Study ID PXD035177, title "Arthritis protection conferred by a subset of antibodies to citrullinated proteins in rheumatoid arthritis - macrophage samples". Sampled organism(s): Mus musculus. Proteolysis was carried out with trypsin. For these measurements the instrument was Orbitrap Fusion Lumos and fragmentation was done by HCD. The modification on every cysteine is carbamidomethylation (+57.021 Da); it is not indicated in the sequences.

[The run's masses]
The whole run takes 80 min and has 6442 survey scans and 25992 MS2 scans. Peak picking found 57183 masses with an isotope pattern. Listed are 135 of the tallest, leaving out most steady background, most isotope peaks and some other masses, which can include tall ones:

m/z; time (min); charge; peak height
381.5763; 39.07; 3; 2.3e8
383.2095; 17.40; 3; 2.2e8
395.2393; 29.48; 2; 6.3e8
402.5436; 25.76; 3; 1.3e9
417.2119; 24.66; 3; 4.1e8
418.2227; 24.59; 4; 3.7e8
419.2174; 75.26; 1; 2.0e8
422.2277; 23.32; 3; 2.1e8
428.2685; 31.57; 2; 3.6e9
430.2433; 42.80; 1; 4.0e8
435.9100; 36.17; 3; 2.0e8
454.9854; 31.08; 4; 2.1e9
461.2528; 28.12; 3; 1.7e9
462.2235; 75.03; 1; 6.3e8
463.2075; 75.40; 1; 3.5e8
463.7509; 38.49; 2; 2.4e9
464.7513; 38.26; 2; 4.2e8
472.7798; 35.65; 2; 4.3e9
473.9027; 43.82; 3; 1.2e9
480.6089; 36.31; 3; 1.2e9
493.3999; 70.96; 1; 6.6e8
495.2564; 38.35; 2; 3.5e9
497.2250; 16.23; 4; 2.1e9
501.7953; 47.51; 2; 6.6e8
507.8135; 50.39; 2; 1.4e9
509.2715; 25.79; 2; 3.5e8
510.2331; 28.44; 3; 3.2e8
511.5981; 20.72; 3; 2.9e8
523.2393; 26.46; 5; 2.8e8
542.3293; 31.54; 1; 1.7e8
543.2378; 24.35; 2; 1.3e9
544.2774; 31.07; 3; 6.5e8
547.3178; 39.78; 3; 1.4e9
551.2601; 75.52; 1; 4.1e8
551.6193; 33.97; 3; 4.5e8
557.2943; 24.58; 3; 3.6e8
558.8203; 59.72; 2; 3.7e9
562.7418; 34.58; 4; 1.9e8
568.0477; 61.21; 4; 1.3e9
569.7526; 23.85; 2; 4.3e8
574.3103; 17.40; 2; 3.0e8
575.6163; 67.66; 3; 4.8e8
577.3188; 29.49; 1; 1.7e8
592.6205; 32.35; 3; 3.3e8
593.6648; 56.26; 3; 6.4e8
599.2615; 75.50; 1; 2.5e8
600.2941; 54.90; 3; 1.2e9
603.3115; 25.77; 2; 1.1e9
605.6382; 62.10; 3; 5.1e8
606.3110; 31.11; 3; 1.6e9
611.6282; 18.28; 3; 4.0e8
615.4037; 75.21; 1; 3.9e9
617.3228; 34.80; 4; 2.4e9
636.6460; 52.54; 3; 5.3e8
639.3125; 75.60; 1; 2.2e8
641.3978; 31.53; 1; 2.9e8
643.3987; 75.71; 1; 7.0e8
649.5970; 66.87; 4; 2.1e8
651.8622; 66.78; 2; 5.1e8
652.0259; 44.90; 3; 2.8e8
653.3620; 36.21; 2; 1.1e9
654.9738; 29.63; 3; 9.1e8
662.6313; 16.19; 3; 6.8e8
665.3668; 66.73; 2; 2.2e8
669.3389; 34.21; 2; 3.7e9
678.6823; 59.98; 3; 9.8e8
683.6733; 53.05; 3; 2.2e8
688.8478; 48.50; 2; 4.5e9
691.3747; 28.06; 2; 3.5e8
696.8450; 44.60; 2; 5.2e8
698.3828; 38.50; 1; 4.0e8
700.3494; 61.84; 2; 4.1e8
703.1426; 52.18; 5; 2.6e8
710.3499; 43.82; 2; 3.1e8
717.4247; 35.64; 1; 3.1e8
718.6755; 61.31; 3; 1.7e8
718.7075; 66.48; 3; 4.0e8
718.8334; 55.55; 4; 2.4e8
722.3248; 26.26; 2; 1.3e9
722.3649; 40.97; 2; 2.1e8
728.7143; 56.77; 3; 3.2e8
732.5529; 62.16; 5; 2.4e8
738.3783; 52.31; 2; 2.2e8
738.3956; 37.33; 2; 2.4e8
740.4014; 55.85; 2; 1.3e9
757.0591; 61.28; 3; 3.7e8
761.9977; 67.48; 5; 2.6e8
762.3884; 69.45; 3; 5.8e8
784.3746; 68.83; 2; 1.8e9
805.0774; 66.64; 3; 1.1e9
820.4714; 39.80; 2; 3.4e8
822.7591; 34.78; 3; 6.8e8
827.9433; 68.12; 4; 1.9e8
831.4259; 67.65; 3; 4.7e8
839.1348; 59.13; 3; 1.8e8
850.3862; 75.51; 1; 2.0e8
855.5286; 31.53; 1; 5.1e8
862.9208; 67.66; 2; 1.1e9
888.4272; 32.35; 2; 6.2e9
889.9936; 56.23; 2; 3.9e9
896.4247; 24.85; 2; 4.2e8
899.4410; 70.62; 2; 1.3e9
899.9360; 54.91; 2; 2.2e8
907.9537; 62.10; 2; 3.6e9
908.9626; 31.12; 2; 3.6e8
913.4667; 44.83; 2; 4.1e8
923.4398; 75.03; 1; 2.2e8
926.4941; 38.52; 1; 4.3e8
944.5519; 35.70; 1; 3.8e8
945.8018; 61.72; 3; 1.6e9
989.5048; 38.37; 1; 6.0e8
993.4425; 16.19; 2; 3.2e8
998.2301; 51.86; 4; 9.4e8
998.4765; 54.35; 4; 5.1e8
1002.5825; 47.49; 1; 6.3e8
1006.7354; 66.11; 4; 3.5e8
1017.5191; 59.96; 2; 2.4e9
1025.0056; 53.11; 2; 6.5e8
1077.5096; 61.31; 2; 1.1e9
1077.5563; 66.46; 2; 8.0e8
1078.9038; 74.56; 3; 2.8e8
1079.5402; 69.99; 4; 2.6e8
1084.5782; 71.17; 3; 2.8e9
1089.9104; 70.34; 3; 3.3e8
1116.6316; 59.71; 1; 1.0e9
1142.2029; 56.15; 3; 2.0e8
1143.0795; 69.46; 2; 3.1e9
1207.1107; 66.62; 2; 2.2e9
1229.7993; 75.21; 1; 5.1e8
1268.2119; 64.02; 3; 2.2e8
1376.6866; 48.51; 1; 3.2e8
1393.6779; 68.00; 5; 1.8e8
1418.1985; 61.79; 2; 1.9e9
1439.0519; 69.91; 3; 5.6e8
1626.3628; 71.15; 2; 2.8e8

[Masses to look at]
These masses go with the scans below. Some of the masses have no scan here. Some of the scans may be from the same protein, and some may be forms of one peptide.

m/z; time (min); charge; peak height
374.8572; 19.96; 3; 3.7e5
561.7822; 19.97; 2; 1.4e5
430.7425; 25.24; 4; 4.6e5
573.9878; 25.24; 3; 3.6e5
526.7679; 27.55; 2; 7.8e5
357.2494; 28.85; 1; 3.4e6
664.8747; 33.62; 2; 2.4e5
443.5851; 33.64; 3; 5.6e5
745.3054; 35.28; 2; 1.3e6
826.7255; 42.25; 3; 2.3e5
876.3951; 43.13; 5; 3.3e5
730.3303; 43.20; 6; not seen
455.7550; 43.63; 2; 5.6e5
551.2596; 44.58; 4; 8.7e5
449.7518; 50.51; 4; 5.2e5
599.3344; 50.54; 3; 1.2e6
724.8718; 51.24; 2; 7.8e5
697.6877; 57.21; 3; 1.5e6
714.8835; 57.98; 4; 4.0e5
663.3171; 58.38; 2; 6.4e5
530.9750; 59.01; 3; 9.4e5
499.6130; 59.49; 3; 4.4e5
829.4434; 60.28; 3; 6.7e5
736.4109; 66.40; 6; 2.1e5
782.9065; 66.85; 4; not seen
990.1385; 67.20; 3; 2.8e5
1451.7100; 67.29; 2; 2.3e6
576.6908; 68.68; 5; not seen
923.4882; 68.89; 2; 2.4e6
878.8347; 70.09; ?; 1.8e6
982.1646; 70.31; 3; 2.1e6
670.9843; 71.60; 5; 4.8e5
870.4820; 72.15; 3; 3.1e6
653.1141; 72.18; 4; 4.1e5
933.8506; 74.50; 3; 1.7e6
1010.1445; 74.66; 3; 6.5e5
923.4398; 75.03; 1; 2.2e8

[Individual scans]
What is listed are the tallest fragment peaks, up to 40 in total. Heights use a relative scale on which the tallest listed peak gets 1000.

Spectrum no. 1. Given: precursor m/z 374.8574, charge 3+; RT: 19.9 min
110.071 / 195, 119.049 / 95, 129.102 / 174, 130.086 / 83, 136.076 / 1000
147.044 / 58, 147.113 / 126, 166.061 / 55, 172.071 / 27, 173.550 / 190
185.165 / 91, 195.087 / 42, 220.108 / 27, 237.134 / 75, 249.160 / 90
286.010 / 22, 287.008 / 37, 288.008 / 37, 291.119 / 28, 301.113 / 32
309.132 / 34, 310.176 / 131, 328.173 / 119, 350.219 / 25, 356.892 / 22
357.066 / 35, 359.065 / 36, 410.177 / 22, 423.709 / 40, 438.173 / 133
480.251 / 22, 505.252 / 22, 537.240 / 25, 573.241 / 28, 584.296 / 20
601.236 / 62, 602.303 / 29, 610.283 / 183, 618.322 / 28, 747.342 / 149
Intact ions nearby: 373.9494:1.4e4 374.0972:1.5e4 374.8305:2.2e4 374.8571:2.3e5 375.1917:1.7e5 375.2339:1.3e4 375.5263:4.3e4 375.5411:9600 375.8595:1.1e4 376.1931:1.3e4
Ions assigned:
Imm-H: 110.071
y1-H2O: 129.102
y1-NH3: 130.086
Imm-Y: 136.076
y1: 147.113
internal GN: 172.071
internal HG: 195.087
internal VH: 237.134
a2: 249.160
internal GNE: 301.113
internal HGN: 309.132
y2: 310.176
internal LVH: 350.219
y7^2+: 423.709
internal HGNE: 438.173
y8^2+: 480.251
y5: 610.283
y6: 747.342
Proposed peptides:
- YLVHGNEYK, probability 99%
Protein: E3 ubiquitin-protein ligase RNF213 (Rnf213, E9Q555)

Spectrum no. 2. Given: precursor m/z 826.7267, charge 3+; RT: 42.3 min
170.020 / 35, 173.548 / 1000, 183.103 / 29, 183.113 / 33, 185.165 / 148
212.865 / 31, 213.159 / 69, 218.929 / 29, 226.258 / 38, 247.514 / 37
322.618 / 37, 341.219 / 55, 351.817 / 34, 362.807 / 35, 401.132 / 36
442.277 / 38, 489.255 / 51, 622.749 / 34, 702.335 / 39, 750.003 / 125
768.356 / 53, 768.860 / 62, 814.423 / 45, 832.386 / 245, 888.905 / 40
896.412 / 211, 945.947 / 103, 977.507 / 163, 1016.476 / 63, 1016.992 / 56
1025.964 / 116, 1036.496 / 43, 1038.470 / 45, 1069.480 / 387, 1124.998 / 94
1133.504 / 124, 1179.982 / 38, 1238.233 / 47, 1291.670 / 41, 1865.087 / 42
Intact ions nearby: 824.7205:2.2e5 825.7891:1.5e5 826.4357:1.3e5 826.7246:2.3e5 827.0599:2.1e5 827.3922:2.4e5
Ions assigned:
a2: 185.165
b2: 213.159
b3: 341.219
y13^2+: 768.356
y13^2+ M+1: 768.860
y15^2+: 832.386
y16^2+: 896.412
y17^2+: 945.947
y18^2+: 1025.964
y19^2+: 1069.480
y20-NH3^2+: 1124.998
y20^2+: 1133.504
Proposed peptides:
- LVQSCVQGAVGMLRDQNESCAR, probability 90%
Protein: E3 ubiquitin-protein ligase RNF213 (Rnf213, E9Q555)

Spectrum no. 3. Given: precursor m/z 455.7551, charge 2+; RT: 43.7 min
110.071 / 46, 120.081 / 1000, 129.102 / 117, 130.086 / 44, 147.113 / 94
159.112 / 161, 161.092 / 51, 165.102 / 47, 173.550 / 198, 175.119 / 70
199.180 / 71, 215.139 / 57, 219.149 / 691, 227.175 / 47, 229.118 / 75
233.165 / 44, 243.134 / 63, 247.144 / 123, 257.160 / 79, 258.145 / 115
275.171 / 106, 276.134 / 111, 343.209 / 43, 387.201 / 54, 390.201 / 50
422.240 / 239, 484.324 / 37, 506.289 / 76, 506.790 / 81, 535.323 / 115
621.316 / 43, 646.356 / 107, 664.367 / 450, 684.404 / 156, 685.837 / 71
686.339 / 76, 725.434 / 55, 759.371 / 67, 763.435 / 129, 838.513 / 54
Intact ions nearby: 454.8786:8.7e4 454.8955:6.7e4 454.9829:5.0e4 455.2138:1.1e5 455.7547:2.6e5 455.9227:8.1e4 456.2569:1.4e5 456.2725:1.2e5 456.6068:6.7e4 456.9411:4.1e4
Ions assigned:
Imm-F: 120.081
y1-H2O: 129.102
y1-NH3: 130.086
y1: 147.113
internal EI-CO: 215.139
a2: 219.149
internal VE: 229.118
internal EI: 243.134
b2: 247.144
y2-H2O: 257.160
y2-NH3: 258.145
y2: 275.171
internal FQ: 276.134
internal EIF: 390.201
y3: 422.240
y4: 535.323
y5-H2O: 646.356
y5: 664.367
y6: 763.435
Proposed peptides:
- FVEIFQK, probability 99%
Protein: E3 ubiquitin-protein ligase RNF213 (Rnf213, E9Q555)

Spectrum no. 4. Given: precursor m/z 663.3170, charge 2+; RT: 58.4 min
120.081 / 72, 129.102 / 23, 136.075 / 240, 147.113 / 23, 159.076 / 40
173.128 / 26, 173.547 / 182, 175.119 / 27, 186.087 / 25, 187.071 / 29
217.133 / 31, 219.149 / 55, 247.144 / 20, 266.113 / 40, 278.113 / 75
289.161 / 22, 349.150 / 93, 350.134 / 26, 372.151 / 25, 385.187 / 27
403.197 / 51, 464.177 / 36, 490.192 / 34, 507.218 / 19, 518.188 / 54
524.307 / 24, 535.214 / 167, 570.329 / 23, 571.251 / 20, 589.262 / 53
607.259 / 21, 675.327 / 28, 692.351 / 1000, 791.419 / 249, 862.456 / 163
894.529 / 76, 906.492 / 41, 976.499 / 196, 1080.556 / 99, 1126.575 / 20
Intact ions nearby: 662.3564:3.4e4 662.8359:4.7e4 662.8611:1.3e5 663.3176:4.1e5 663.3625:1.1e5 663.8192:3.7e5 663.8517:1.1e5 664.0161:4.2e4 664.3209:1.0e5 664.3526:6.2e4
Ions assigned:
Imm-F: 120.081
Imm-Y: 136.075
a2: 159.076
y1: 175.119
internal NA: 186.087
b2: 187.071
internal YN: 278.113
internal AYN: 349.150
b3: 350.134
b4: 464.177
a5: 507.218
b5-NH3: 518.188
b5: 535.214
y5-NH3: 675.327
y5: 692.351
y6: 791.419
y7: 862.456
y8: 976.499
Proposed peptides:
- DAYNAVPFSWR, probability 99%
Protein: E3 ubiquitin-protein ligase RNF213 (Rnf213, E9Q555)

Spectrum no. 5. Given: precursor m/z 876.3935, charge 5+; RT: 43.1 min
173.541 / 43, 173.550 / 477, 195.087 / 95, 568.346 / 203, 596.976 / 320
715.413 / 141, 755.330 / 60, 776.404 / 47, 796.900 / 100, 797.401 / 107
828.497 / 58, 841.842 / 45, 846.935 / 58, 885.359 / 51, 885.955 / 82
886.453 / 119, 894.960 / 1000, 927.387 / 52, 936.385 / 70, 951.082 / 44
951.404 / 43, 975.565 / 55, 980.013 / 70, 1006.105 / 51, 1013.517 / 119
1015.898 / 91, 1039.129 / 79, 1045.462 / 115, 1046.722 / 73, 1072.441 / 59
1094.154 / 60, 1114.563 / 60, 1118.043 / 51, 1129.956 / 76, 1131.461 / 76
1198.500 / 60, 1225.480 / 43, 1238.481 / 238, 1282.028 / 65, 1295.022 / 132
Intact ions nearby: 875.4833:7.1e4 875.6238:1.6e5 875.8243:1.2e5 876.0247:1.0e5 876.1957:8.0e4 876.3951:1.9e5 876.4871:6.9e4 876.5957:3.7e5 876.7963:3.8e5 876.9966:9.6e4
Ions assigned:
b2: 195.087
y17^3+: 596.976
y15^2+: 796.900
y15^2+ M+1: 797.401
b15^2+: 841.842
b16^2+: 885.359
y17-H2O^2+: 885.955
y17-NH3^2+: 886.453
y17^2+: 894.960
y19^2+: 980.013
y9: 1013.517
b18^2+: 1015.898
b19^2+: 1072.441
y10: 1114.563
b20^2+: 1129.956
b22^2+: 1238.481
b23^2+: 1295.022
Proposed peptides:
- GHPCSVGECGRPMQESTCLDCGLPVGGLNHTPHEGFSAIR isolated at M+1, probability 90%
Protein: E3 ubiquitin-protein ligase RNF213 (Rnf213, E9Q555)

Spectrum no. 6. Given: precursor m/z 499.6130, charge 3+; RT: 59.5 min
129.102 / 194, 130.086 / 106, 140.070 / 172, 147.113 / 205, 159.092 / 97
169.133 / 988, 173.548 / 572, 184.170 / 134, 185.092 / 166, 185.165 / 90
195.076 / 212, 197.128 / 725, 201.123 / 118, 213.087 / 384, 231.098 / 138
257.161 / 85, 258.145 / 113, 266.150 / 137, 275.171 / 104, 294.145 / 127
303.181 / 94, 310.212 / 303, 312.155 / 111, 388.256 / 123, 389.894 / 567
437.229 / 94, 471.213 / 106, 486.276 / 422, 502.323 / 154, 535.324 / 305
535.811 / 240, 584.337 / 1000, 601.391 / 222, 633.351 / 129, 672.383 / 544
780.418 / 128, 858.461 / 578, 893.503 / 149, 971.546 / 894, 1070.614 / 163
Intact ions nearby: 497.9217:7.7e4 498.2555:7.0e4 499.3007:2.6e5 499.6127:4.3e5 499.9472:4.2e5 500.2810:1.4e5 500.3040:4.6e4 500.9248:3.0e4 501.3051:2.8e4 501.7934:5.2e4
Ions assigned:
y1-H2O: 129.102
y1-NH3: 130.086
y1: 147.113
Imm-W: 159.092
internal VP-CO: 169.133
internal VP: 197.128
internal TV: 201.123
b2-H2O: 213.087
b2: 231.098
y2-H2O: 257.161
y2-NH3: 258.145
y2: 275.171
internal PVL: 310.212
b3-H2O: 312.155
y3: 388.256
y9^3+: 389.894
internal LWH: 437.229
internal WHF: 471.213
y7^2+: 486.276
y4: 535.324
y8^2+: 535.811
y9^2+: 584.337
internal PVLWH: 633.351
y5: 672.383
internal PVLWHF: 780.418
y6: 858.461
y7: 971.546
y8: 1070.614
Proposed peptides:
- ETVPVLWHFLQK, probability 99%
Protein: E3 ubiquitin-protein ligase RNF213 (Rnf213, E9Q555)

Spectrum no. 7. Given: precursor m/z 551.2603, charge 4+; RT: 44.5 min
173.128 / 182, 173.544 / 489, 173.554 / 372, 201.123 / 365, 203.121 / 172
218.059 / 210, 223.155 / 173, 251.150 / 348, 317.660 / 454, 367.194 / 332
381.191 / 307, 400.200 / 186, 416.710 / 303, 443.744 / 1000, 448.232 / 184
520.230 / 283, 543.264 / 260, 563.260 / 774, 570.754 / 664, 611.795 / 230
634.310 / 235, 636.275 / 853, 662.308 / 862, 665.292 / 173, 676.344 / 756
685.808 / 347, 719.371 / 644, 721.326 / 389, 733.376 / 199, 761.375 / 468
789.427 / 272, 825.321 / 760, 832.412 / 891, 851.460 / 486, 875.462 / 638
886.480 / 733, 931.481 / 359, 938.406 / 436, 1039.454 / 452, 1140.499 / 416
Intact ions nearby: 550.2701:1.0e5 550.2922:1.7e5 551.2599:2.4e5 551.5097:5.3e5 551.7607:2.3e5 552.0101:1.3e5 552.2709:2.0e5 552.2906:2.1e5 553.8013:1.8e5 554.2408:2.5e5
Ions assigned:
b6^2+: 381.191
b7^2+: 416.710
y8^2+: 520.230
y14^3+: 563.260
y9^2+: 570.754
a5: 634.310
y10^2+: 636.275
b5: 662.308
y5: 665.292
y11^2+: 685.808
y12^2+: 721.326
a6: 733.376
b6: 761.375
y6: 825.321
b7: 832.412
b8: 931.481
y7: 938.406
y8: 1039.454
y9: 1140.499
Proposed peptides:
- TCRPFVAVMTTLCDCKDK, probability 99%
Protein: E3 ubiquitin-protein ligase RNF213 (Rnf213, E9Q555)

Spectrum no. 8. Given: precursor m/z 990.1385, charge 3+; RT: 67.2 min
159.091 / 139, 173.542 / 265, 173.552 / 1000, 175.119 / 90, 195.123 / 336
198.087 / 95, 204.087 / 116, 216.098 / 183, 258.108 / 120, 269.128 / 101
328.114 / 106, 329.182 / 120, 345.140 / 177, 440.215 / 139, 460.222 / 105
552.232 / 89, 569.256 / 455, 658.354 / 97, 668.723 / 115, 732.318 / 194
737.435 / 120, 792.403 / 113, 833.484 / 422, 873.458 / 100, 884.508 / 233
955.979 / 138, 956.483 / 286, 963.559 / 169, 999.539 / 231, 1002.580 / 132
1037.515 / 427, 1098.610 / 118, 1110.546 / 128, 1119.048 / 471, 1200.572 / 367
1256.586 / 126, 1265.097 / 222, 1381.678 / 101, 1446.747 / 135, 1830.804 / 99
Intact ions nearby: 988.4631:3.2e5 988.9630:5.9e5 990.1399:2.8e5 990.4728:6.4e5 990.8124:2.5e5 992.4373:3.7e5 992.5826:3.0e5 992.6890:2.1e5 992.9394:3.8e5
Ions assigned:
y1: 175.119
internal SQ-H2O: 198.087
internal SQ: 216.098
internal QE: 258.108
internal LSQ: 329.182
internal SQE: 345.140
b4: 440.215
b5-NH3: 552.232
b5: 569.256
b6: 732.318
y6: 737.435
y13^2+: 792.403
y7: 884.508
y16^2+: 955.979
y16^2+ M+1: 956.483
y8: 999.539
y17^2+: 1037.515
y9: 1098.610
y18^2+: 1119.048
y19^2+: 1200.572
y20-NH3^2+: 1256.586
y20^2+: 1265.097
y12: 1446.747
Proposed peptides:
- (pyro)-QLSQEYYYAQQHNSFVDFLQAHLR, probability 99%
Protein: E3 ubiquitin-protein ligase RNF213 (Rnf213, E9Q555)

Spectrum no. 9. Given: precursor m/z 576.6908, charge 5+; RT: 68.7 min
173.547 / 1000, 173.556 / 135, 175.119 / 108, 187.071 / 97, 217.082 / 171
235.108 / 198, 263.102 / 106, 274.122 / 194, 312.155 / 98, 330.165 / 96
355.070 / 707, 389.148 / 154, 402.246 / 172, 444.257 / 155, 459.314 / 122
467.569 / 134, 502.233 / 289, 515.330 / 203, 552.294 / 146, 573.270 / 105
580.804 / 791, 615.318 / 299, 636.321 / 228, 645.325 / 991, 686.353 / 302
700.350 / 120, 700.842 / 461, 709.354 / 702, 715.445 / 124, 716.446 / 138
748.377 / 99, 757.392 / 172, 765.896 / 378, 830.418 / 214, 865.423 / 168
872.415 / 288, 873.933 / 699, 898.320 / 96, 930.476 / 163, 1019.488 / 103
Ions assigned:
y1: 175.119
internal AD: 187.071
internal SE: 217.082
internal DF-CO: 235.108
internal DF: 263.102
b2: 274.122
internal LSE-H2O: 312.155
internal LSE: 330.165
internal CLD: 389.148
y7^2+: 444.257
y3: 459.314
b4: 502.233
y9^2+: 552.294
y10^2+: 580.804
b5: 615.318
y11-H2O^2+: 636.321
y11^2+: 645.325
b6: 686.353
y12-H2O^2+: 700.350
y12-NH3^2+: 700.842
y12^2+: 709.354
b7: 757.392
y13^2+: 765.896
y14^2+: 830.418
y15-NH3^2+: 865.423
b8: 872.415
y15^2+: 873.933
y16^2+: 930.476
b9: 1019.488
Proposed peptides:
- LCLDLAADFLSELQEGSELAEDKRR isolated at M+1, probability 99%
Protein: E3 ubiquitin-protein ligase RNF213 (Rnf213, E9Q555)

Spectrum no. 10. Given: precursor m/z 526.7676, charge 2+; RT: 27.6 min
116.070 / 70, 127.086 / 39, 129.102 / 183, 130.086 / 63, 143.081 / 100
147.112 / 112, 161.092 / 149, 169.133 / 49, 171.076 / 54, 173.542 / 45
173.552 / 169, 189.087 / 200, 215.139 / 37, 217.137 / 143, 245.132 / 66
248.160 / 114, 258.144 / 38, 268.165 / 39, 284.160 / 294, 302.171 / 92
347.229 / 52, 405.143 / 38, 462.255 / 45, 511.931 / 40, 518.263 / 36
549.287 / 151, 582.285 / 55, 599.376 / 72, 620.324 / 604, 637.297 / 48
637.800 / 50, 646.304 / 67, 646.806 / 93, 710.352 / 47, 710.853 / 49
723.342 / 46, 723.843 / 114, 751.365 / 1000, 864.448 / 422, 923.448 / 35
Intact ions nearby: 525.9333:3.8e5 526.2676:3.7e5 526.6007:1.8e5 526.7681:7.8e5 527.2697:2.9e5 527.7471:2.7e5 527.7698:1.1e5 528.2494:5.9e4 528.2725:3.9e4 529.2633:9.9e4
Ions assigned:
y1-H2O: 129.102
y1-NH3: 130.086
y1: 147.112
a2: 161.092
b2-H2O: 171.076
b2: 189.087
internal TI: 215.139
internal IM-CO: 217.137
internal IM: 245.132
y2: 248.160
b3-H2O: 284.160
b3: 302.171
y3: 347.229
internal MASD: 405.143
y4: 462.255
y5: 549.287
y6: 620.324
y7: 751.365
y8: 864.448
Proposed peptides:
- STIMASDVTK, probability 99%
Protein: E3 ubiquitin-protein ligase RNF213 (Rnf213, E9Q555)

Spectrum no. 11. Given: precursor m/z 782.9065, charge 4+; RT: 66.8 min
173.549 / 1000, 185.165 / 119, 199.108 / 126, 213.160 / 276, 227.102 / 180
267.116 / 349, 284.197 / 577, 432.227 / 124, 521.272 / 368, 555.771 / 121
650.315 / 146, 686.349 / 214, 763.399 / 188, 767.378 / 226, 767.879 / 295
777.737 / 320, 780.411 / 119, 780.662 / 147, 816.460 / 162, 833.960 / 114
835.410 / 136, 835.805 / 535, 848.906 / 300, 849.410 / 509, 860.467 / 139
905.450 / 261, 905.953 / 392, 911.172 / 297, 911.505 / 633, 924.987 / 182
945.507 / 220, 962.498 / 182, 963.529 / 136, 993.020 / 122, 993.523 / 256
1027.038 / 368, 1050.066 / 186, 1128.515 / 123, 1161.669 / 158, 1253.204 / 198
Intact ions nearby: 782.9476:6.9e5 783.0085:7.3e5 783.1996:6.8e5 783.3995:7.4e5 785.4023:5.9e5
Ions assigned: none made
Proposed peptides: no peptide assigned

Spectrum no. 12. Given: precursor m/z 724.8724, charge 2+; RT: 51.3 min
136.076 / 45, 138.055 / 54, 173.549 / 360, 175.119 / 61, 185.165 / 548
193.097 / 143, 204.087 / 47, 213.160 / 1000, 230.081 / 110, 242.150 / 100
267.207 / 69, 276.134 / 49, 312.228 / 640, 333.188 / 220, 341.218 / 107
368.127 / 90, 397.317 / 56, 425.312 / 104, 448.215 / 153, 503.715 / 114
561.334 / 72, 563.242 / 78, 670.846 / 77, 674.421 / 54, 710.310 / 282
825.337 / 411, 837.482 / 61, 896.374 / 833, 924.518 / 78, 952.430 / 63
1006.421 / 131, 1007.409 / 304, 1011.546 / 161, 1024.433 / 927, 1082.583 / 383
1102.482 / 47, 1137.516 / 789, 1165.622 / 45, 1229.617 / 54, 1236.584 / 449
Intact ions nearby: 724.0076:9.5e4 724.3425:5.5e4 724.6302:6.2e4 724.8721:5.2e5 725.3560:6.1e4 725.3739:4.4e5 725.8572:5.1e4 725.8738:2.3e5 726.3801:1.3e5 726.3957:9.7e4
Ions assigned:
y1: 175.119
a2: 185.165
b2: 213.160
internal IQ: 242.150
b3: 312.228
y3: 333.188
internal VIQ: 341.218
a4: 397.317
b4: 425.312
y4: 448.215
y9-H2O^2+: 503.715
y5: 563.242
y6: 710.310
y7: 825.337
y8: 896.374
y9-H2O: 1006.421
y9-NH3: 1007.409
y9: 1024.433
y10: 1137.516
y11: 1236.584
Proposed peptides:
- VLVIQADFDDGTR, probability 99%
Protein: E3 ubiquitin-protein ligase RNF213 (Rnf213, E9Q555)

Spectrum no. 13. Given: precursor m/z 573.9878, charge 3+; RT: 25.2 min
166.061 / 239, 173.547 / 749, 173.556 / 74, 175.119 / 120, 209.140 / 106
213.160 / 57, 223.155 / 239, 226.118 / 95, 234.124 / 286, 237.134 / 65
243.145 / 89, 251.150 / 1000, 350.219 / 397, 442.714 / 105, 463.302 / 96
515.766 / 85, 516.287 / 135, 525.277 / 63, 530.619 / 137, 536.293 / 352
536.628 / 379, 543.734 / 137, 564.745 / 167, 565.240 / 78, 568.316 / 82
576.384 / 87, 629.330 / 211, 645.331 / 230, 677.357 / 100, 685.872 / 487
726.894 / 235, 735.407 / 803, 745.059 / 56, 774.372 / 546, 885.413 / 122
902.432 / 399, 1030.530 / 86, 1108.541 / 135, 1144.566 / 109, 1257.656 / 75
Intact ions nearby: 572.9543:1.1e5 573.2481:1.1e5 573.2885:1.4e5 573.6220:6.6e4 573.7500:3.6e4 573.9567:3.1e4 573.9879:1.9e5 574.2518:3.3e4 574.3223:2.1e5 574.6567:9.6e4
Ions assigned:
y1: 175.119
internal HV-CO: 209.140
internal VL: 213.160
a2: 223.155
internal HV: 237.134
internal NK: 243.145
b2: 251.150
b3: 350.219
y7-H2O^2+: 442.714
b4: 463.302
y8^2+: 515.766
y4: 516.287
y13^3+: 536.293
y13^3+ M+1: 536.628
parent-NH3^3+: 568.316
b5: 576.384
y10^2+: 629.330
y5: 645.331
y11-NH3^2+: 677.357
y11^2+: 685.872
y12-NH3^2+: 726.894
y12^2+: 735.407
y6: 774.372
y7-NH3: 885.413
y7: 902.432
y8: 1030.530
y9: 1144.566
y10: 1257.656
Proposed peptides:
- LHVLLNKQEENQVR, probability 99%
Protein: E3 ubiquitin-protein ligase RNF213 (Rnf213, E9Q555)

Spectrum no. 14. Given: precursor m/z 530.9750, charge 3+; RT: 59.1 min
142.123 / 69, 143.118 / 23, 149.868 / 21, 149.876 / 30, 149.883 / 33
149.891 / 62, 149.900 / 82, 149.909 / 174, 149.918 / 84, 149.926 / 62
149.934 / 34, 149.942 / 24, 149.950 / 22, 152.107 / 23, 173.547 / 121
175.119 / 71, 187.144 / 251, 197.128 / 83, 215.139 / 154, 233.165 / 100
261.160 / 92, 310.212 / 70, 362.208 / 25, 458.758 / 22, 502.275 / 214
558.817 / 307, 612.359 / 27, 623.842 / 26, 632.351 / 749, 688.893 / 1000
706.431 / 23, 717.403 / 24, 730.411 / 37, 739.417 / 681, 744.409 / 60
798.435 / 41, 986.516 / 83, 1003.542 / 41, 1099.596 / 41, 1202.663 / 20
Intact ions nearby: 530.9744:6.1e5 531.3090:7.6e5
Ions assigned:
y1: 175.119
a2: 187.144
b2-H2O: 197.128
b2: 215.139
internal IF-CO: 233.165
internal IF: 261.160
b3-H2O: 310.212
internal TIF: 362.208
y7^2+: 458.758
y8^2+: 502.275
y9^2+: 558.817
y5-NH3: 612.359
y10-NH3^2+: 623.842
y10^2+: 632.351
y11^2+: 688.893
y12-H2O^2+: 730.411
y12^2+: 739.417
y6-NH3: 798.435
y8-NH3: 986.516
y8: 1003.542
y9-NH3: 1099.596
Proposed peptides:
- ITIFLSTWNALRR, probability 99%
Protein: E3 ubiquitin-protein ligase RNF213 (Rnf213, E9Q555)

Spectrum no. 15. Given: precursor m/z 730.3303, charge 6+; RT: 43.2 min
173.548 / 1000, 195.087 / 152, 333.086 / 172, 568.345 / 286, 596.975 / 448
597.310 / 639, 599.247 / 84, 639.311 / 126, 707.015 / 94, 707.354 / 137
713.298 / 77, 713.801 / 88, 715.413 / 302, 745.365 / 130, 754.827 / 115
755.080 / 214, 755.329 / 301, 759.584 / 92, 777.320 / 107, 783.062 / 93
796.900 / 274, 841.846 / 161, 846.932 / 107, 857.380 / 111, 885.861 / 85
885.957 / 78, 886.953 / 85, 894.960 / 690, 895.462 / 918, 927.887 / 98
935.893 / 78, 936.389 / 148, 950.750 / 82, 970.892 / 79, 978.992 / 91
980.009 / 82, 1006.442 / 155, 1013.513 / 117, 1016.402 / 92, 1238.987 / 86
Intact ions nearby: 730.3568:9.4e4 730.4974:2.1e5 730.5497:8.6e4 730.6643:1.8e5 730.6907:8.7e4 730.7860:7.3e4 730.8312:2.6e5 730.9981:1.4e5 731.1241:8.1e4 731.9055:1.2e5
Ions assigned:
b2: 195.087
internal DCG: 333.086
y17^3+: 596.975
y17^3+ M+1: 597.310
b11^2+: 599.247
y20^3+: 707.015
y20^3+ M+1: 707.354
b13^2+: 713.298
b13^2+ M+1: 713.801
y21^3+: 745.365
b14^2+: 777.320
y22^3+: 783.062
y15^2+: 796.900
b15^2+: 841.846
y17-H2O^2+: 885.957
y17^2+: 894.960
y17^2+ M+1: 895.462
b17^2+: 935.893
b17^2+ M+1: 936.389
y19^2+: 980.009
y9: 1013.513
Proposed peptides:
- GHPCSVGECGRPMQESTCLDCGLPVGGLNHTPHEGFSAIR, probability 90%
Protein: E3 ubiquitin-protein ligase RNF213 (Rnf213, E9Q555)

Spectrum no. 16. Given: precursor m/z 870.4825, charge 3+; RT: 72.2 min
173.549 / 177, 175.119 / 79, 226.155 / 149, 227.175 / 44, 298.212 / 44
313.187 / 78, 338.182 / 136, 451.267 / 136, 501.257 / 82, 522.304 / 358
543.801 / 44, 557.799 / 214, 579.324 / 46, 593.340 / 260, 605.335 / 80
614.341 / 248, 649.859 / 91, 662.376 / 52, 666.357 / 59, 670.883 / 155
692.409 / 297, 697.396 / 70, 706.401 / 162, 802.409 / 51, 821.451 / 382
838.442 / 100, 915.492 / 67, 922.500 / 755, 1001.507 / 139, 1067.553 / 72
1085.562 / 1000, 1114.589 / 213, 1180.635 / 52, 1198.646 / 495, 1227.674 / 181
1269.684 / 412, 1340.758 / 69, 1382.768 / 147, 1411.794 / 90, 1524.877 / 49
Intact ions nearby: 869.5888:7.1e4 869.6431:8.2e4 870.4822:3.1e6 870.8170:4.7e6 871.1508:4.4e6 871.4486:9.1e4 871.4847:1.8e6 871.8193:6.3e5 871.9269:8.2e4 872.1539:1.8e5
Ions assigned:
y1: 175.119
internal PK: 226.155
internal LL: 227.175
internal LLA: 298.212
b3: 313.187
y2: 338.182
y3: 451.267
b9^2+: 501.257
y4: 522.304
b10^2+: 557.799
internal PKPQQ: 579.324
y5: 593.340
b11-H2O^2+: 605.335
b11^2+: 614.341
b12-NH3^2+: 662.376
b6: 666.357
b12^2+: 670.883
y6: 692.409
b13-H2O^2+: 697.396
b13^2+: 706.401
y7: 821.451
b8: 838.442
y8: 922.500
b9: 1001.507
y9-H2O: 1067.553
y9: 1085.562
b10: 1114.589
y10-H2O: 1180.635
y10: 1198.646
b11: 1227.674
y11: 1269.684
b12: 1340.758
y12: 1382.768
b13: 1411.794
b14: 1524.877
Proposed peptides:
- SPKPQQTAYLLLALYTEVAALYR, probability 99%
Protein: E3 ubiquitin-protein ligase RNF213 (Rnf213, E9Q555)

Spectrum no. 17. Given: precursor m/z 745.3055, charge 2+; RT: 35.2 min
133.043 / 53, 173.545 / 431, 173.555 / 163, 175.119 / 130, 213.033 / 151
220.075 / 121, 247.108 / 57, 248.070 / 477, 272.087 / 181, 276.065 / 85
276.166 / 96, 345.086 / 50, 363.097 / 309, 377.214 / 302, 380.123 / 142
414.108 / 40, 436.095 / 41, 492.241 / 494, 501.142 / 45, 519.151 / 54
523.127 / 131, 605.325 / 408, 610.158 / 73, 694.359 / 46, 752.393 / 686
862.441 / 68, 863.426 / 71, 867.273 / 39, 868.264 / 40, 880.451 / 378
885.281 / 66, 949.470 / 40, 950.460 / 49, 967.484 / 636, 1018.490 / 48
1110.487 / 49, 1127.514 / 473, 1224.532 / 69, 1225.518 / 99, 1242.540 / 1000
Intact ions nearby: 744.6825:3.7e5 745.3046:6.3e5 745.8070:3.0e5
Ions assigned:
Imm-C(cam): 133.043
y1: 175.119
a2: 220.075
b2: 248.070
internal CD: 276.065
y2: 276.166
b3-H2O: 345.086
b3: 363.097
y3: 377.214
internal CDC: 436.095
y4: 492.241
b4: 523.127
y5: 605.325
b5: 610.158
y6: 752.393
y7-H2O: 862.441
y7-NH3: 863.426
b7-H2O: 867.273
b7-NH3: 868.264
y7: 880.451
b7: 885.281
y8-H2O: 949.470
y8-NH3: 950.460
y8: 967.484
y9-NH3: 1110.487
y9: 1127.514
y10-H2O: 1224.532
y10-NH3: 1225.518
y10: 1242.540
Proposed peptides:
- SCDCSQFLDTTR, probability 99%
Protein: E3 ubiquitin-protein ligase RNF213 (Rnf213, E9Q555)

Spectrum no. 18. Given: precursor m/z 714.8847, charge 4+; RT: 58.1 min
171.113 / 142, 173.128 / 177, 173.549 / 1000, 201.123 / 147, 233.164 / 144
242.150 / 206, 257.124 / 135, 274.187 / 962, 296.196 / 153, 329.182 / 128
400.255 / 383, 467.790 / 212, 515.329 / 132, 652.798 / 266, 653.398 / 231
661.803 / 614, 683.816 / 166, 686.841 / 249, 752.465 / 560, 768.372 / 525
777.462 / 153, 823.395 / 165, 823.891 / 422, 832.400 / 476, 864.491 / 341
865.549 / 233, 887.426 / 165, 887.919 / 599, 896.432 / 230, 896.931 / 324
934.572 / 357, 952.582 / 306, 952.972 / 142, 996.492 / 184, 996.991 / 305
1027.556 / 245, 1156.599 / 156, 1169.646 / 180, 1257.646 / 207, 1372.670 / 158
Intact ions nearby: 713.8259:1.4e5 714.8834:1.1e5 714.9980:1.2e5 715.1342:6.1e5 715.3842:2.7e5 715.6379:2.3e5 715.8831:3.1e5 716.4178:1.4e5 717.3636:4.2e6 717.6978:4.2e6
Ions assigned:
b2: 171.113
internal LS-CO: 173.128
internal LS: 201.123
b3: 242.150
internal QQ: 257.124
y2: 274.187
internal PVV: 296.196
b4: 329.182
internal LASK: 400.255
b10-H2O^2+: 467.790
b7: 653.398
y11^2+: 686.841
b8: 752.465
y12^2+: 768.372
y6: 777.462
y13-H2O^2+: 823.395
y13-NH3^2+: 823.891
y13^2+: 832.400
y7: 864.491
b9: 865.549
y14-H2O^2+: 887.426
y14-NH3^2+: 887.919
y14^2+: 896.432
y14^2+ M+1: 896.931
b10-H2O: 934.572
b10: 952.582
y15^2+: 952.972
y16^2+: 996.492
y16^2+ M+1: 996.991
y8: 1027.556
y9: 1156.599
y10: 1257.646
y11: 1372.670
Proposed peptides:
- GLASKPVVLSLQQYDTEYSFLKDVR, probability 99%
Protein: E3 ubiquitin-protein ligase RNF213 (Rnf213, E9Q555)

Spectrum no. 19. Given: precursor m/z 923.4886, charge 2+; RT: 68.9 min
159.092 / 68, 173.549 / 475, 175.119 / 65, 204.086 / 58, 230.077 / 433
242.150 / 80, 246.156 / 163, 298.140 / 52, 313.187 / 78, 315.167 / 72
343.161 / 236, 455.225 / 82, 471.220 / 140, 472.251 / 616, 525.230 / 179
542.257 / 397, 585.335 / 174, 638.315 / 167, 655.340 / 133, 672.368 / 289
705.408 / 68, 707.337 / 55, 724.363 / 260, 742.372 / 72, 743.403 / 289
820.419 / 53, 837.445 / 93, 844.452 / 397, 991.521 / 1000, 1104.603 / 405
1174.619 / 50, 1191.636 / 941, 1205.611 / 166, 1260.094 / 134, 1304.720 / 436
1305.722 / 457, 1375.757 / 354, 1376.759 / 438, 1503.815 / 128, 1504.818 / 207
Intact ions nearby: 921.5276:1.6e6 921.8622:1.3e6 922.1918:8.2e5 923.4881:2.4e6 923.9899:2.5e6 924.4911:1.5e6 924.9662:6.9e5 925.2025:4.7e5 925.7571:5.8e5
Ions assigned:
y1: 175.119
b2: 230.077
internal IQ: 242.150
y2: 246.156
internal PEA: 298.140
internal IQA: 313.187
a3: 315.167
b3: 343.161
y4-NH3: 455.225
b4: 471.220
y4: 472.251
b5-NH3: 525.230
b5: 542.257
y5: 585.335
b6-NH3: 638.315
b6: 655.340
y6: 672.368
b7-H2O: 724.363
b7: 742.372
y7: 743.403
b8-H2O: 837.445
y8: 844.452
y9: 991.521
y10: 1104.603
b11: 1174.619
y11: 1191.636
y12: 1304.720
y12 M+1: 1305.722
y13: 1375.757
y13 M+1: 1376.759
y14: 1503.815
y14 M+1: 1504.818
Proposed peptides:
- DNIQALSIFTASLPEAR, probability 99%
Protein: E3 ubiquitin-protein ligase RNF213 (Rnf213, E9Q555)

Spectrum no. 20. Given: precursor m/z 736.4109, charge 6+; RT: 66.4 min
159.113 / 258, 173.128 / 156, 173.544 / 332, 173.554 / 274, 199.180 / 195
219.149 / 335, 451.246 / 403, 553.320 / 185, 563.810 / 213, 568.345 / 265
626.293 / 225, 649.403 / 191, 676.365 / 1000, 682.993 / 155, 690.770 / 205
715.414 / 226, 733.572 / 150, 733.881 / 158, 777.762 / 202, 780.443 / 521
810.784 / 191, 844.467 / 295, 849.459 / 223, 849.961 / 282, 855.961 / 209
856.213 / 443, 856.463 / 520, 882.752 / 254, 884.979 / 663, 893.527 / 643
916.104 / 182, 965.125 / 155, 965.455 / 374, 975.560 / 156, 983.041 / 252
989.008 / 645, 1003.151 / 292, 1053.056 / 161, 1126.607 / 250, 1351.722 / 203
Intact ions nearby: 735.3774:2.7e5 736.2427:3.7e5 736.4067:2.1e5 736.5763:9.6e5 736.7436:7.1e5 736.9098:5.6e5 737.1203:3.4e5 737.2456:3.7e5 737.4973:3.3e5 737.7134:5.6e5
Ions assigned:
a2: 199.180
y11^3+: 451.246
y4: 553.320
y9^2+: 563.810
internal PWVQD: 626.293
b6: 649.403
y11^2+: 676.365
y12^2+: 733.881
y19^3+: 777.762
b7: 780.443
y20^3+: 810.784
y21^3+: 844.467
b16^2+: 849.459
b16^2+ M+1: 849.961
b17^2+: 884.979
b8: 893.527
b19-H2O^2+: 983.041
y16^2+: 989.008
y17^2+: 1053.056
y9: 1126.607
y11: 1351.722
Proposed peptides:
- LLTHLAMLVGATHNPQALTVIIKPWVQDPQGFLQQHIQR isolated at M+1, probability 90%
Protein: E3 ubiquitin-protein ligase RNF213 (Rnf213, E9Q555)

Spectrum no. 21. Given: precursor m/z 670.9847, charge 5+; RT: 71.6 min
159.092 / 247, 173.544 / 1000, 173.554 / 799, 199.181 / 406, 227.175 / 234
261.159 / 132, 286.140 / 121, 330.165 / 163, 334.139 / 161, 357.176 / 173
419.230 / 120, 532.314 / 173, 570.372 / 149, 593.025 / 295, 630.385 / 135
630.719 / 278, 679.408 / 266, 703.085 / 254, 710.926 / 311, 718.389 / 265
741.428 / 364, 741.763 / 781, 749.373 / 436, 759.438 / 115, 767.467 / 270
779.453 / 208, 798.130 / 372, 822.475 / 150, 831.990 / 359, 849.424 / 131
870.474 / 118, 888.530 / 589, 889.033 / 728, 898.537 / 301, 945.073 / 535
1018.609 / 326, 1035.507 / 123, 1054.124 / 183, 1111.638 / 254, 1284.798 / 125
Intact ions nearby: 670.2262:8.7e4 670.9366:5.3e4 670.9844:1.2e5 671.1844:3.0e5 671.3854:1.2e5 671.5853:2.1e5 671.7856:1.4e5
Ions assigned:
a2: 199.181
b2: 227.175
internal FL: 261.159
internal GLD: 286.140
internal DAF: 334.139
internal LNE: 357.176
internal LGTF: 419.230
b5: 532.314
y5: 570.372
y16^3+: 630.385
y16^3+ M+1: 630.719
y17^3+: 679.408
y18^3+: 703.085
y12^2+: 710.926
y19^3+: 741.428
y19^3+ M+1: 741.763
b7: 759.438
y13^2+: 767.467
y21^3+: 798.130
y14^2+: 831.990
b8-H2O: 870.474
y15^2+: 888.530
y15^2+ M+1: 889.033
y16^2+: 945.073
y17^2+: 1018.609
y18^2+: 1054.124
y19^2+: 1111.638
Proposed peptides:
- LLGTFLNEAGLDAFLLELHEMIVLKLKGPR, probability 90%
Protein: E3 ubiquitin-protein ligase RNF213 (Rnf213, E9Q555)

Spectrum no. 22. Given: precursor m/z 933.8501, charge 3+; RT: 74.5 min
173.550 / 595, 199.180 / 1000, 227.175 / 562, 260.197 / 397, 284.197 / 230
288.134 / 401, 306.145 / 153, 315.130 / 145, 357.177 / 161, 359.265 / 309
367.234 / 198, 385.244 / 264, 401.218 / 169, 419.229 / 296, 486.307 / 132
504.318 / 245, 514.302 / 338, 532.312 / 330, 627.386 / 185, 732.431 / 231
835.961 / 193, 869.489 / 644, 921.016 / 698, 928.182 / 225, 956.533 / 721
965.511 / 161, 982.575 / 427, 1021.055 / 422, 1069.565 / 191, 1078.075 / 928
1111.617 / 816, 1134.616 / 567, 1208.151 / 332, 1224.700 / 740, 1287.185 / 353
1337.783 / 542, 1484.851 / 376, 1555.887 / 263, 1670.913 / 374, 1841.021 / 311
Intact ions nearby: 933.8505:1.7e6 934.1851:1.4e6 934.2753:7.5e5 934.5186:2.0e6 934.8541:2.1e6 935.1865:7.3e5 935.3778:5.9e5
Relative to scan 21, the neutral mass is about 551.36 Da lighter. The peaks in common include scan 21's b2 and b5. Moved by the same mass, divided by the ion's charge: scan 21's y19^2+ to 835.961 (y14^2+ here).
Ions assigned:
a2: 199.180
b2: 227.175
y2: 260.197
b3: 284.197
internal GTF-H2O: 288.134
internal GTF: 306.145
internal NEA: 315.130
internal LNE: 357.177
y3: 359.265
b4-H2O: 367.234
b4: 385.244
internal LGTF: 419.229
a5: 504.318
b5-H2O: 514.302
b5: 532.312
b6-H2O: 627.386
y6: 732.431
y14^2+: 835.961
y7: 869.489
y16^2+: 921.016
parent-NH3^3+: 928.182
y17^2+: 956.533
y8: 982.575
y18^2+: 1021.055
y19-NH3^2+: 1069.565
y19^2+: 1078.075
y9: 1111.617
y20^2+: 1134.616
y21^2+: 1208.151
y10: 1224.700
y23^2+: 1287.185
y11: 1337.783
y12: 1484.851
y13: 1555.887
y14: 1670.913
y16: 1841.021
Proposed peptides:
- LLGTFLNEAGLDAFLLELHEMIVLK, probability 99%
Protein: E3 ubiquitin-protein ligase RNF213 (Rnf213, E9Q555)

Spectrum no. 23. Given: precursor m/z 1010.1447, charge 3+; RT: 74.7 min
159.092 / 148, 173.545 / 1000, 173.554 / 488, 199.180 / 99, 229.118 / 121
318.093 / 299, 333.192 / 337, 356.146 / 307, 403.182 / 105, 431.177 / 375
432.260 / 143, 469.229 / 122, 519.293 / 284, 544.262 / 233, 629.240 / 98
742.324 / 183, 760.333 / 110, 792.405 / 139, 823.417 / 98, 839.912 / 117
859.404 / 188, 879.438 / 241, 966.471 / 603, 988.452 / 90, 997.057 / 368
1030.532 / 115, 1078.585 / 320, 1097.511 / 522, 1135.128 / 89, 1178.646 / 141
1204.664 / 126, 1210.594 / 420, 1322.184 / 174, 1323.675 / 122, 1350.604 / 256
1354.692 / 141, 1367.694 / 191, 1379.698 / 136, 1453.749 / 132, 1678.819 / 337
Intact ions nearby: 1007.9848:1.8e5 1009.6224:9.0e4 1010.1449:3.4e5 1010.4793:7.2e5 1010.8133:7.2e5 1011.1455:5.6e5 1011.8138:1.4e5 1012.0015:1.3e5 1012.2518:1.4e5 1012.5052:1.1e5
Ions assigned:
Imm-W: 159.092
internal DI: 229.118
b3: 318.093
y2: 333.192
internal PEE: 356.146
a4: 403.182
b4: 431.177
y3: 432.260
internal PEEI: 469.229
y4: 519.293
b5: 544.262
b7-H2O: 742.324
b7: 760.333
y6: 792.405
y14^2+: 839.912
b8: 859.404
y7: 879.438
y8: 966.471
b9: 988.452
y9: 1097.511
y10: 1210.594
y11: 1323.675
b12: 1350.604
y14: 1678.819
Proposed peptides:
- DSDILSEVESQFPEEILMSSCISVWK, probability 99%
Protein: E3 ubiquitin-protein ligase RNF213 (Rnf213, E9Q555)

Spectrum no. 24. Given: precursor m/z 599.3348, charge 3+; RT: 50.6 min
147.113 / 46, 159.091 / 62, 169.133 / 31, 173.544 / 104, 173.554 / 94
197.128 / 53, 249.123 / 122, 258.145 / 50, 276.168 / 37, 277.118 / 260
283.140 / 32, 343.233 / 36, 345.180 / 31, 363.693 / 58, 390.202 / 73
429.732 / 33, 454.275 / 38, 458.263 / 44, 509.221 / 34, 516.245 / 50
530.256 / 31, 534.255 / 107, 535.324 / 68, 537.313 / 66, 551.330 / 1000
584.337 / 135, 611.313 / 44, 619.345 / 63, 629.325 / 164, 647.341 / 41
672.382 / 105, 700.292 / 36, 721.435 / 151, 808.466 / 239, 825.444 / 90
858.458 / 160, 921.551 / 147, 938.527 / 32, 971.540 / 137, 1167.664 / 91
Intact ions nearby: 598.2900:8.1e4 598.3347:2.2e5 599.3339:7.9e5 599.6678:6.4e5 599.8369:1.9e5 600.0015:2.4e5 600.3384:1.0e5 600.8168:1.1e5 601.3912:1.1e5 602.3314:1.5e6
Relative to scan 6, this peptide measures about 299.17 Da heavier. Shared peaks include that scan's y1, y4, y5, y6, y7 and y9^2+. Shifted by that mass: that scan's b2 to 530.256 (b5 here).
Ions assigned:
y1: 147.113
Imm-W: 159.091
y2-NH3: 258.145
b3-NH3: 283.140
b7^2+: 363.693
y6^2+: 429.732
internal KETV: 458.263
b5: 530.256
y4: 535.324
y9^2+: 584.337
b6-H2O: 611.313
b6: 629.325
y5: 672.382
b8: 825.444
y6: 858.458
b9: 938.527
y7: 971.540
y9: 1167.664
Proposed peptides:
- NGKETVPVLWHFLQK, probability 99%
Protein: E3 ubiquitin-protein ligase RNF213 (Rnf213, E9Q555)

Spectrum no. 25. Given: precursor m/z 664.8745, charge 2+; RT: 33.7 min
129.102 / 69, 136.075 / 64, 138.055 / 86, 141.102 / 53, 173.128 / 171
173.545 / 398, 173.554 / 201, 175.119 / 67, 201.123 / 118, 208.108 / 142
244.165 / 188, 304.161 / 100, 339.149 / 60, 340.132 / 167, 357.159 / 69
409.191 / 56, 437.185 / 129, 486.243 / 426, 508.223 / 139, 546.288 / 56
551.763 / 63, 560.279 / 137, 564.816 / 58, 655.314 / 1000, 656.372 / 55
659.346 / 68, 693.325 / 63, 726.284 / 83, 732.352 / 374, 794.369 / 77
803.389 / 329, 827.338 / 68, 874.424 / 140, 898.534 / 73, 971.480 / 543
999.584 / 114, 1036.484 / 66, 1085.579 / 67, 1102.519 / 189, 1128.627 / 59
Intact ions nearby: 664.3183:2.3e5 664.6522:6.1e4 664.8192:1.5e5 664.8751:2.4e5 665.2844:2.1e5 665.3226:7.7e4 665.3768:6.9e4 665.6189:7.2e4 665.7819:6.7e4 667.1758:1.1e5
Ions assigned:
y1-H2O: 129.102
a2: 173.128
b2: 201.123
y2: 244.165
y10^2+: 564.816
y8: 898.534
y9: 999.584
b10: 1085.579
y10: 1128.627
Proposed peptides:
- SLETNGEIKLPK, probability 90%
Protein: E3 ubiquitin-protein ligase RNF213 (Rnf213, E9Q555)
Apparently also in the isolation window: QPMPAAGELEER [z=2] - y1 175.119, y2 304.161, b3 357.159, y4 546.288, y6 732.352, y7 803.389, y8 874.424, y9 971.480, y10 1102.519

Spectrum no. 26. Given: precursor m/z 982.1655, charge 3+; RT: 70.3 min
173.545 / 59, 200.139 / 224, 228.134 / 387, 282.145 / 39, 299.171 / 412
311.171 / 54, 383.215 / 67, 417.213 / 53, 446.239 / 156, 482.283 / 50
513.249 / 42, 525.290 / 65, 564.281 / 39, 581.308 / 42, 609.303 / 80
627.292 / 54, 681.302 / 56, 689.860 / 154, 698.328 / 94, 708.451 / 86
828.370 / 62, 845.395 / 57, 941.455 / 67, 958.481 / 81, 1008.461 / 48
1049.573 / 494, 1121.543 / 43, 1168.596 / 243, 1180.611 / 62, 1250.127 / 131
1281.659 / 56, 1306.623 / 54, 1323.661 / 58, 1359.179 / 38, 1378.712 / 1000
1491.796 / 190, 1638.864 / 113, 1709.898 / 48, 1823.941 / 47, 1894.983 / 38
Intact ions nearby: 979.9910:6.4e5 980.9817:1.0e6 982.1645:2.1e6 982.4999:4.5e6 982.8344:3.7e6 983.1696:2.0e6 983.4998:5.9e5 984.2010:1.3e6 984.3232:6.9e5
Ions assigned:
a2: 200.139
b2: 228.134
b3-NH3: 282.145
b3: 299.171
internal PVN: 311.171
y3: 383.215
b4: 446.239
y4: 482.283
internal PVNMA: 513.249
y9^2+: 525.290
a5: 581.308
b5: 609.303
internal PVNMAN: 627.292
y12^2+: 689.860
y6: 708.451
y9: 1049.573
b10: 1121.543
y21^2+: 1168.596
y10: 1180.611
y22^2+: 1250.127
y11: 1281.659
b12: 1306.623
y23^2+: 1323.661
y24^2+: 1359.179
y12: 1378.712
y13: 1491.796
y14: 1638.864
y15: 1709.898
y16: 1823.941
y17: 1894.983
Proposed peptides:
- NLAFYPVNMANAFLPTMPEDLLVHAR, probability 99%
Protein: E3 ubiquitin-protein ligase RNF213 (Rnf213, E9Q555)

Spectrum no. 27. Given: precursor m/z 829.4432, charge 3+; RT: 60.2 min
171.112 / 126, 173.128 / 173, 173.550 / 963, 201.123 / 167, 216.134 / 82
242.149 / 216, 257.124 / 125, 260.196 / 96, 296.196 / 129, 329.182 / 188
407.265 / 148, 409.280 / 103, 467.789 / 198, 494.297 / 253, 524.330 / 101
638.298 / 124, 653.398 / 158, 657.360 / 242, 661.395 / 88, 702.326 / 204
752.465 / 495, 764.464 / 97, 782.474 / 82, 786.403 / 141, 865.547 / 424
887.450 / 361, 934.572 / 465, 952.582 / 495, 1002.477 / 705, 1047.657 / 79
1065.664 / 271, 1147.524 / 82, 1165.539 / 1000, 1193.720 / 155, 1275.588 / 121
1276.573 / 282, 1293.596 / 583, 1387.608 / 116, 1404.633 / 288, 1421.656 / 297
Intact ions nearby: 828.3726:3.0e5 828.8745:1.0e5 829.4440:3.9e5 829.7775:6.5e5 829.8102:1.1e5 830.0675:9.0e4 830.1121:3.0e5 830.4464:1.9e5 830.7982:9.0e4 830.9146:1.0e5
Against scan 18, the neutral mass is about 370.20 Da lighter. Recurring here: scan 18's b2, b3, b4, b7, b8, b9 and b10. Shifted by that mass: that scan's y6 to 407.265 (y3 here), y7 to 494.297 (y4 here), y8 to 657.360 (y5 here), y9 to 786.403 (y6 here), y10 to 887.450 (y7 here).
Ions assigned:
b2: 171.112
internal LS-CO: 173.128
internal LS: 201.123
internal SK: 216.134
b3: 242.149
internal QQ: 257.124
y2: 260.196
internal PVV: 296.196
b4: 329.182
y3: 407.265
internal PVVL: 409.280
b10-H2O^2+: 467.789
y4: 494.297
b11-H2O^2+: 524.330
y10-H2O^2+: 638.298
b7: 653.398
y5: 657.360
b13^2+: 661.395
y11-H2O^2+: 702.326
b8: 752.465
y6: 786.403
b9: 865.547
y7: 887.450
b10-H2O: 934.572
b10: 952.582
y8: 1002.477
b11-H2O: 1047.657
b11: 1065.664
y9-H2O: 1147.524
y9: 1165.539
b12: 1193.720
y10-H2O: 1275.588
y10-NH3: 1276.573
y10: 1293.596
y11-NH3: 1404.633
y11: 1421.656
Proposed peptides:
- GLASKPVVLSLQQYDTEYSFLK, probability 99%
Protein: E3 ubiquitin-protein ligase RNF213 (Rnf213, E9Q555)

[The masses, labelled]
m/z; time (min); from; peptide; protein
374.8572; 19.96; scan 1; YLVHGNEYK; Rnf213
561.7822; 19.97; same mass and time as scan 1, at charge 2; YLVHGNEYK; Rnf213
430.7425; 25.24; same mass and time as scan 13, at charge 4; LHVLLNKQEENQVR; Rnf213
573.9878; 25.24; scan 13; LHVLLNKQEENQVR; Rnf213
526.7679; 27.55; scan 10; STIMASDVTK; Rnf213
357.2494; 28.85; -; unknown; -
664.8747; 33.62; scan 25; SLETNGEIKLPK; Rnf213
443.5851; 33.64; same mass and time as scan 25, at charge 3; SLETNGEIKLPK; Rnf213
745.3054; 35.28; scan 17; SCDCSQFLDTTR; Rnf213
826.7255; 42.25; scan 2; LVQSCVQGAVGMLRDQNESCAR; Rnf213
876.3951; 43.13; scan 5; GHPCSVGECGRPMQESTCLDCGLPVGGLNHTPHEGFSAIR isolated at M+1; Rnf213
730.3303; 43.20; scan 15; GHPCSVGECGRPMQESTCLDCGLPVGGLNHTPHEGFSAIR; Rnf213
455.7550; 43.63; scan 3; FVEIFQK; Rnf213
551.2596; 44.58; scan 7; TCRPFVAVMTTLCDCKDK; Rnf213
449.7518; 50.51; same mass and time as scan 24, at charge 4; NGKETVPVLWHFLQK; Rnf213
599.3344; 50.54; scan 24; NGKETVPVLWHFLQK; Rnf213
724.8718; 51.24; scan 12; VLVIQADFDDGTR; Rnf213
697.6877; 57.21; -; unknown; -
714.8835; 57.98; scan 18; GLASKPVVLSLQQYDTEYSFLKDVR; Rnf213
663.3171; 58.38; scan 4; DAYNAVPFSWR; Rnf213
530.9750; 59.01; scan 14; ITIFLSTWNALRR; Rnf213
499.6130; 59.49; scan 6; ETVPVLWHFLQK; Rnf213
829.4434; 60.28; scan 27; GLASKPVVLSLQQYDTEYSFLK; Rnf213
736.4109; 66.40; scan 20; LLTHLAMLVGATHNPQALTVIIKPWVQDPQGFLQQHIQR isolated at M+1; Rnf213
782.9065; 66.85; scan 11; unknown; -
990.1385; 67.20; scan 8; (pyro)-QLSQEYYYAQQHNSFVDFLQAHLR; Rnf213
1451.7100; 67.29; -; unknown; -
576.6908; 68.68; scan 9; LCLDLAADFLSELQEGSELAEDKRR isolated at M+1; Rnf213
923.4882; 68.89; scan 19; DNIQALSIFTASLPEAR; Rnf213
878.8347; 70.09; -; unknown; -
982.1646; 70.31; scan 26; NLAFYPVNMANAFLPTMPEDLLVHAR; Rnf213
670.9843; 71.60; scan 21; LLGTFLNEAGLDAFLLELHEMIVLKLKGPR; Rnf213
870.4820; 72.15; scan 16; SPKPQQTAYLLLALYTEVAALYR; Rnf213
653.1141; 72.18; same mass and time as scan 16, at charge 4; SPKPQQTAYLLLALYTEVAALYR; Rnf213
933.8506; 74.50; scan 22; LLGTFLNEAGLDAFLLELHEMIVLK; Rnf213
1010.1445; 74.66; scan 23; DSDILSEVESQFPEEILMSSCISVWK; Rnf213
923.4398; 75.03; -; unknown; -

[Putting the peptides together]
- Scans 1, 2, 3, 4, 5, 6, 7, 8, 9, 10, 12, 13, 14, 15, 16, 17, 18, 19, 20, 21, 22, 23, 24, 25, 26 and 27: 25 peptides of E3 ubiquitin-protein ligase RNF213 (Rnf213, E9Q555). These scans cover residues 2952-2968, 3241-3264, 3298-3322, 3333-3345, 3407-3416, 3468-3501, 3531-3544, 3650-3660, 3685-3691, 3917-3934, 4183-4207, 4273-4281, 4308-4330, 4413-4438, 4454-4493, 4531-4569, 4703-4717, 4772-4796, 5059-5088 and 5111-5136 of its 5148 residues.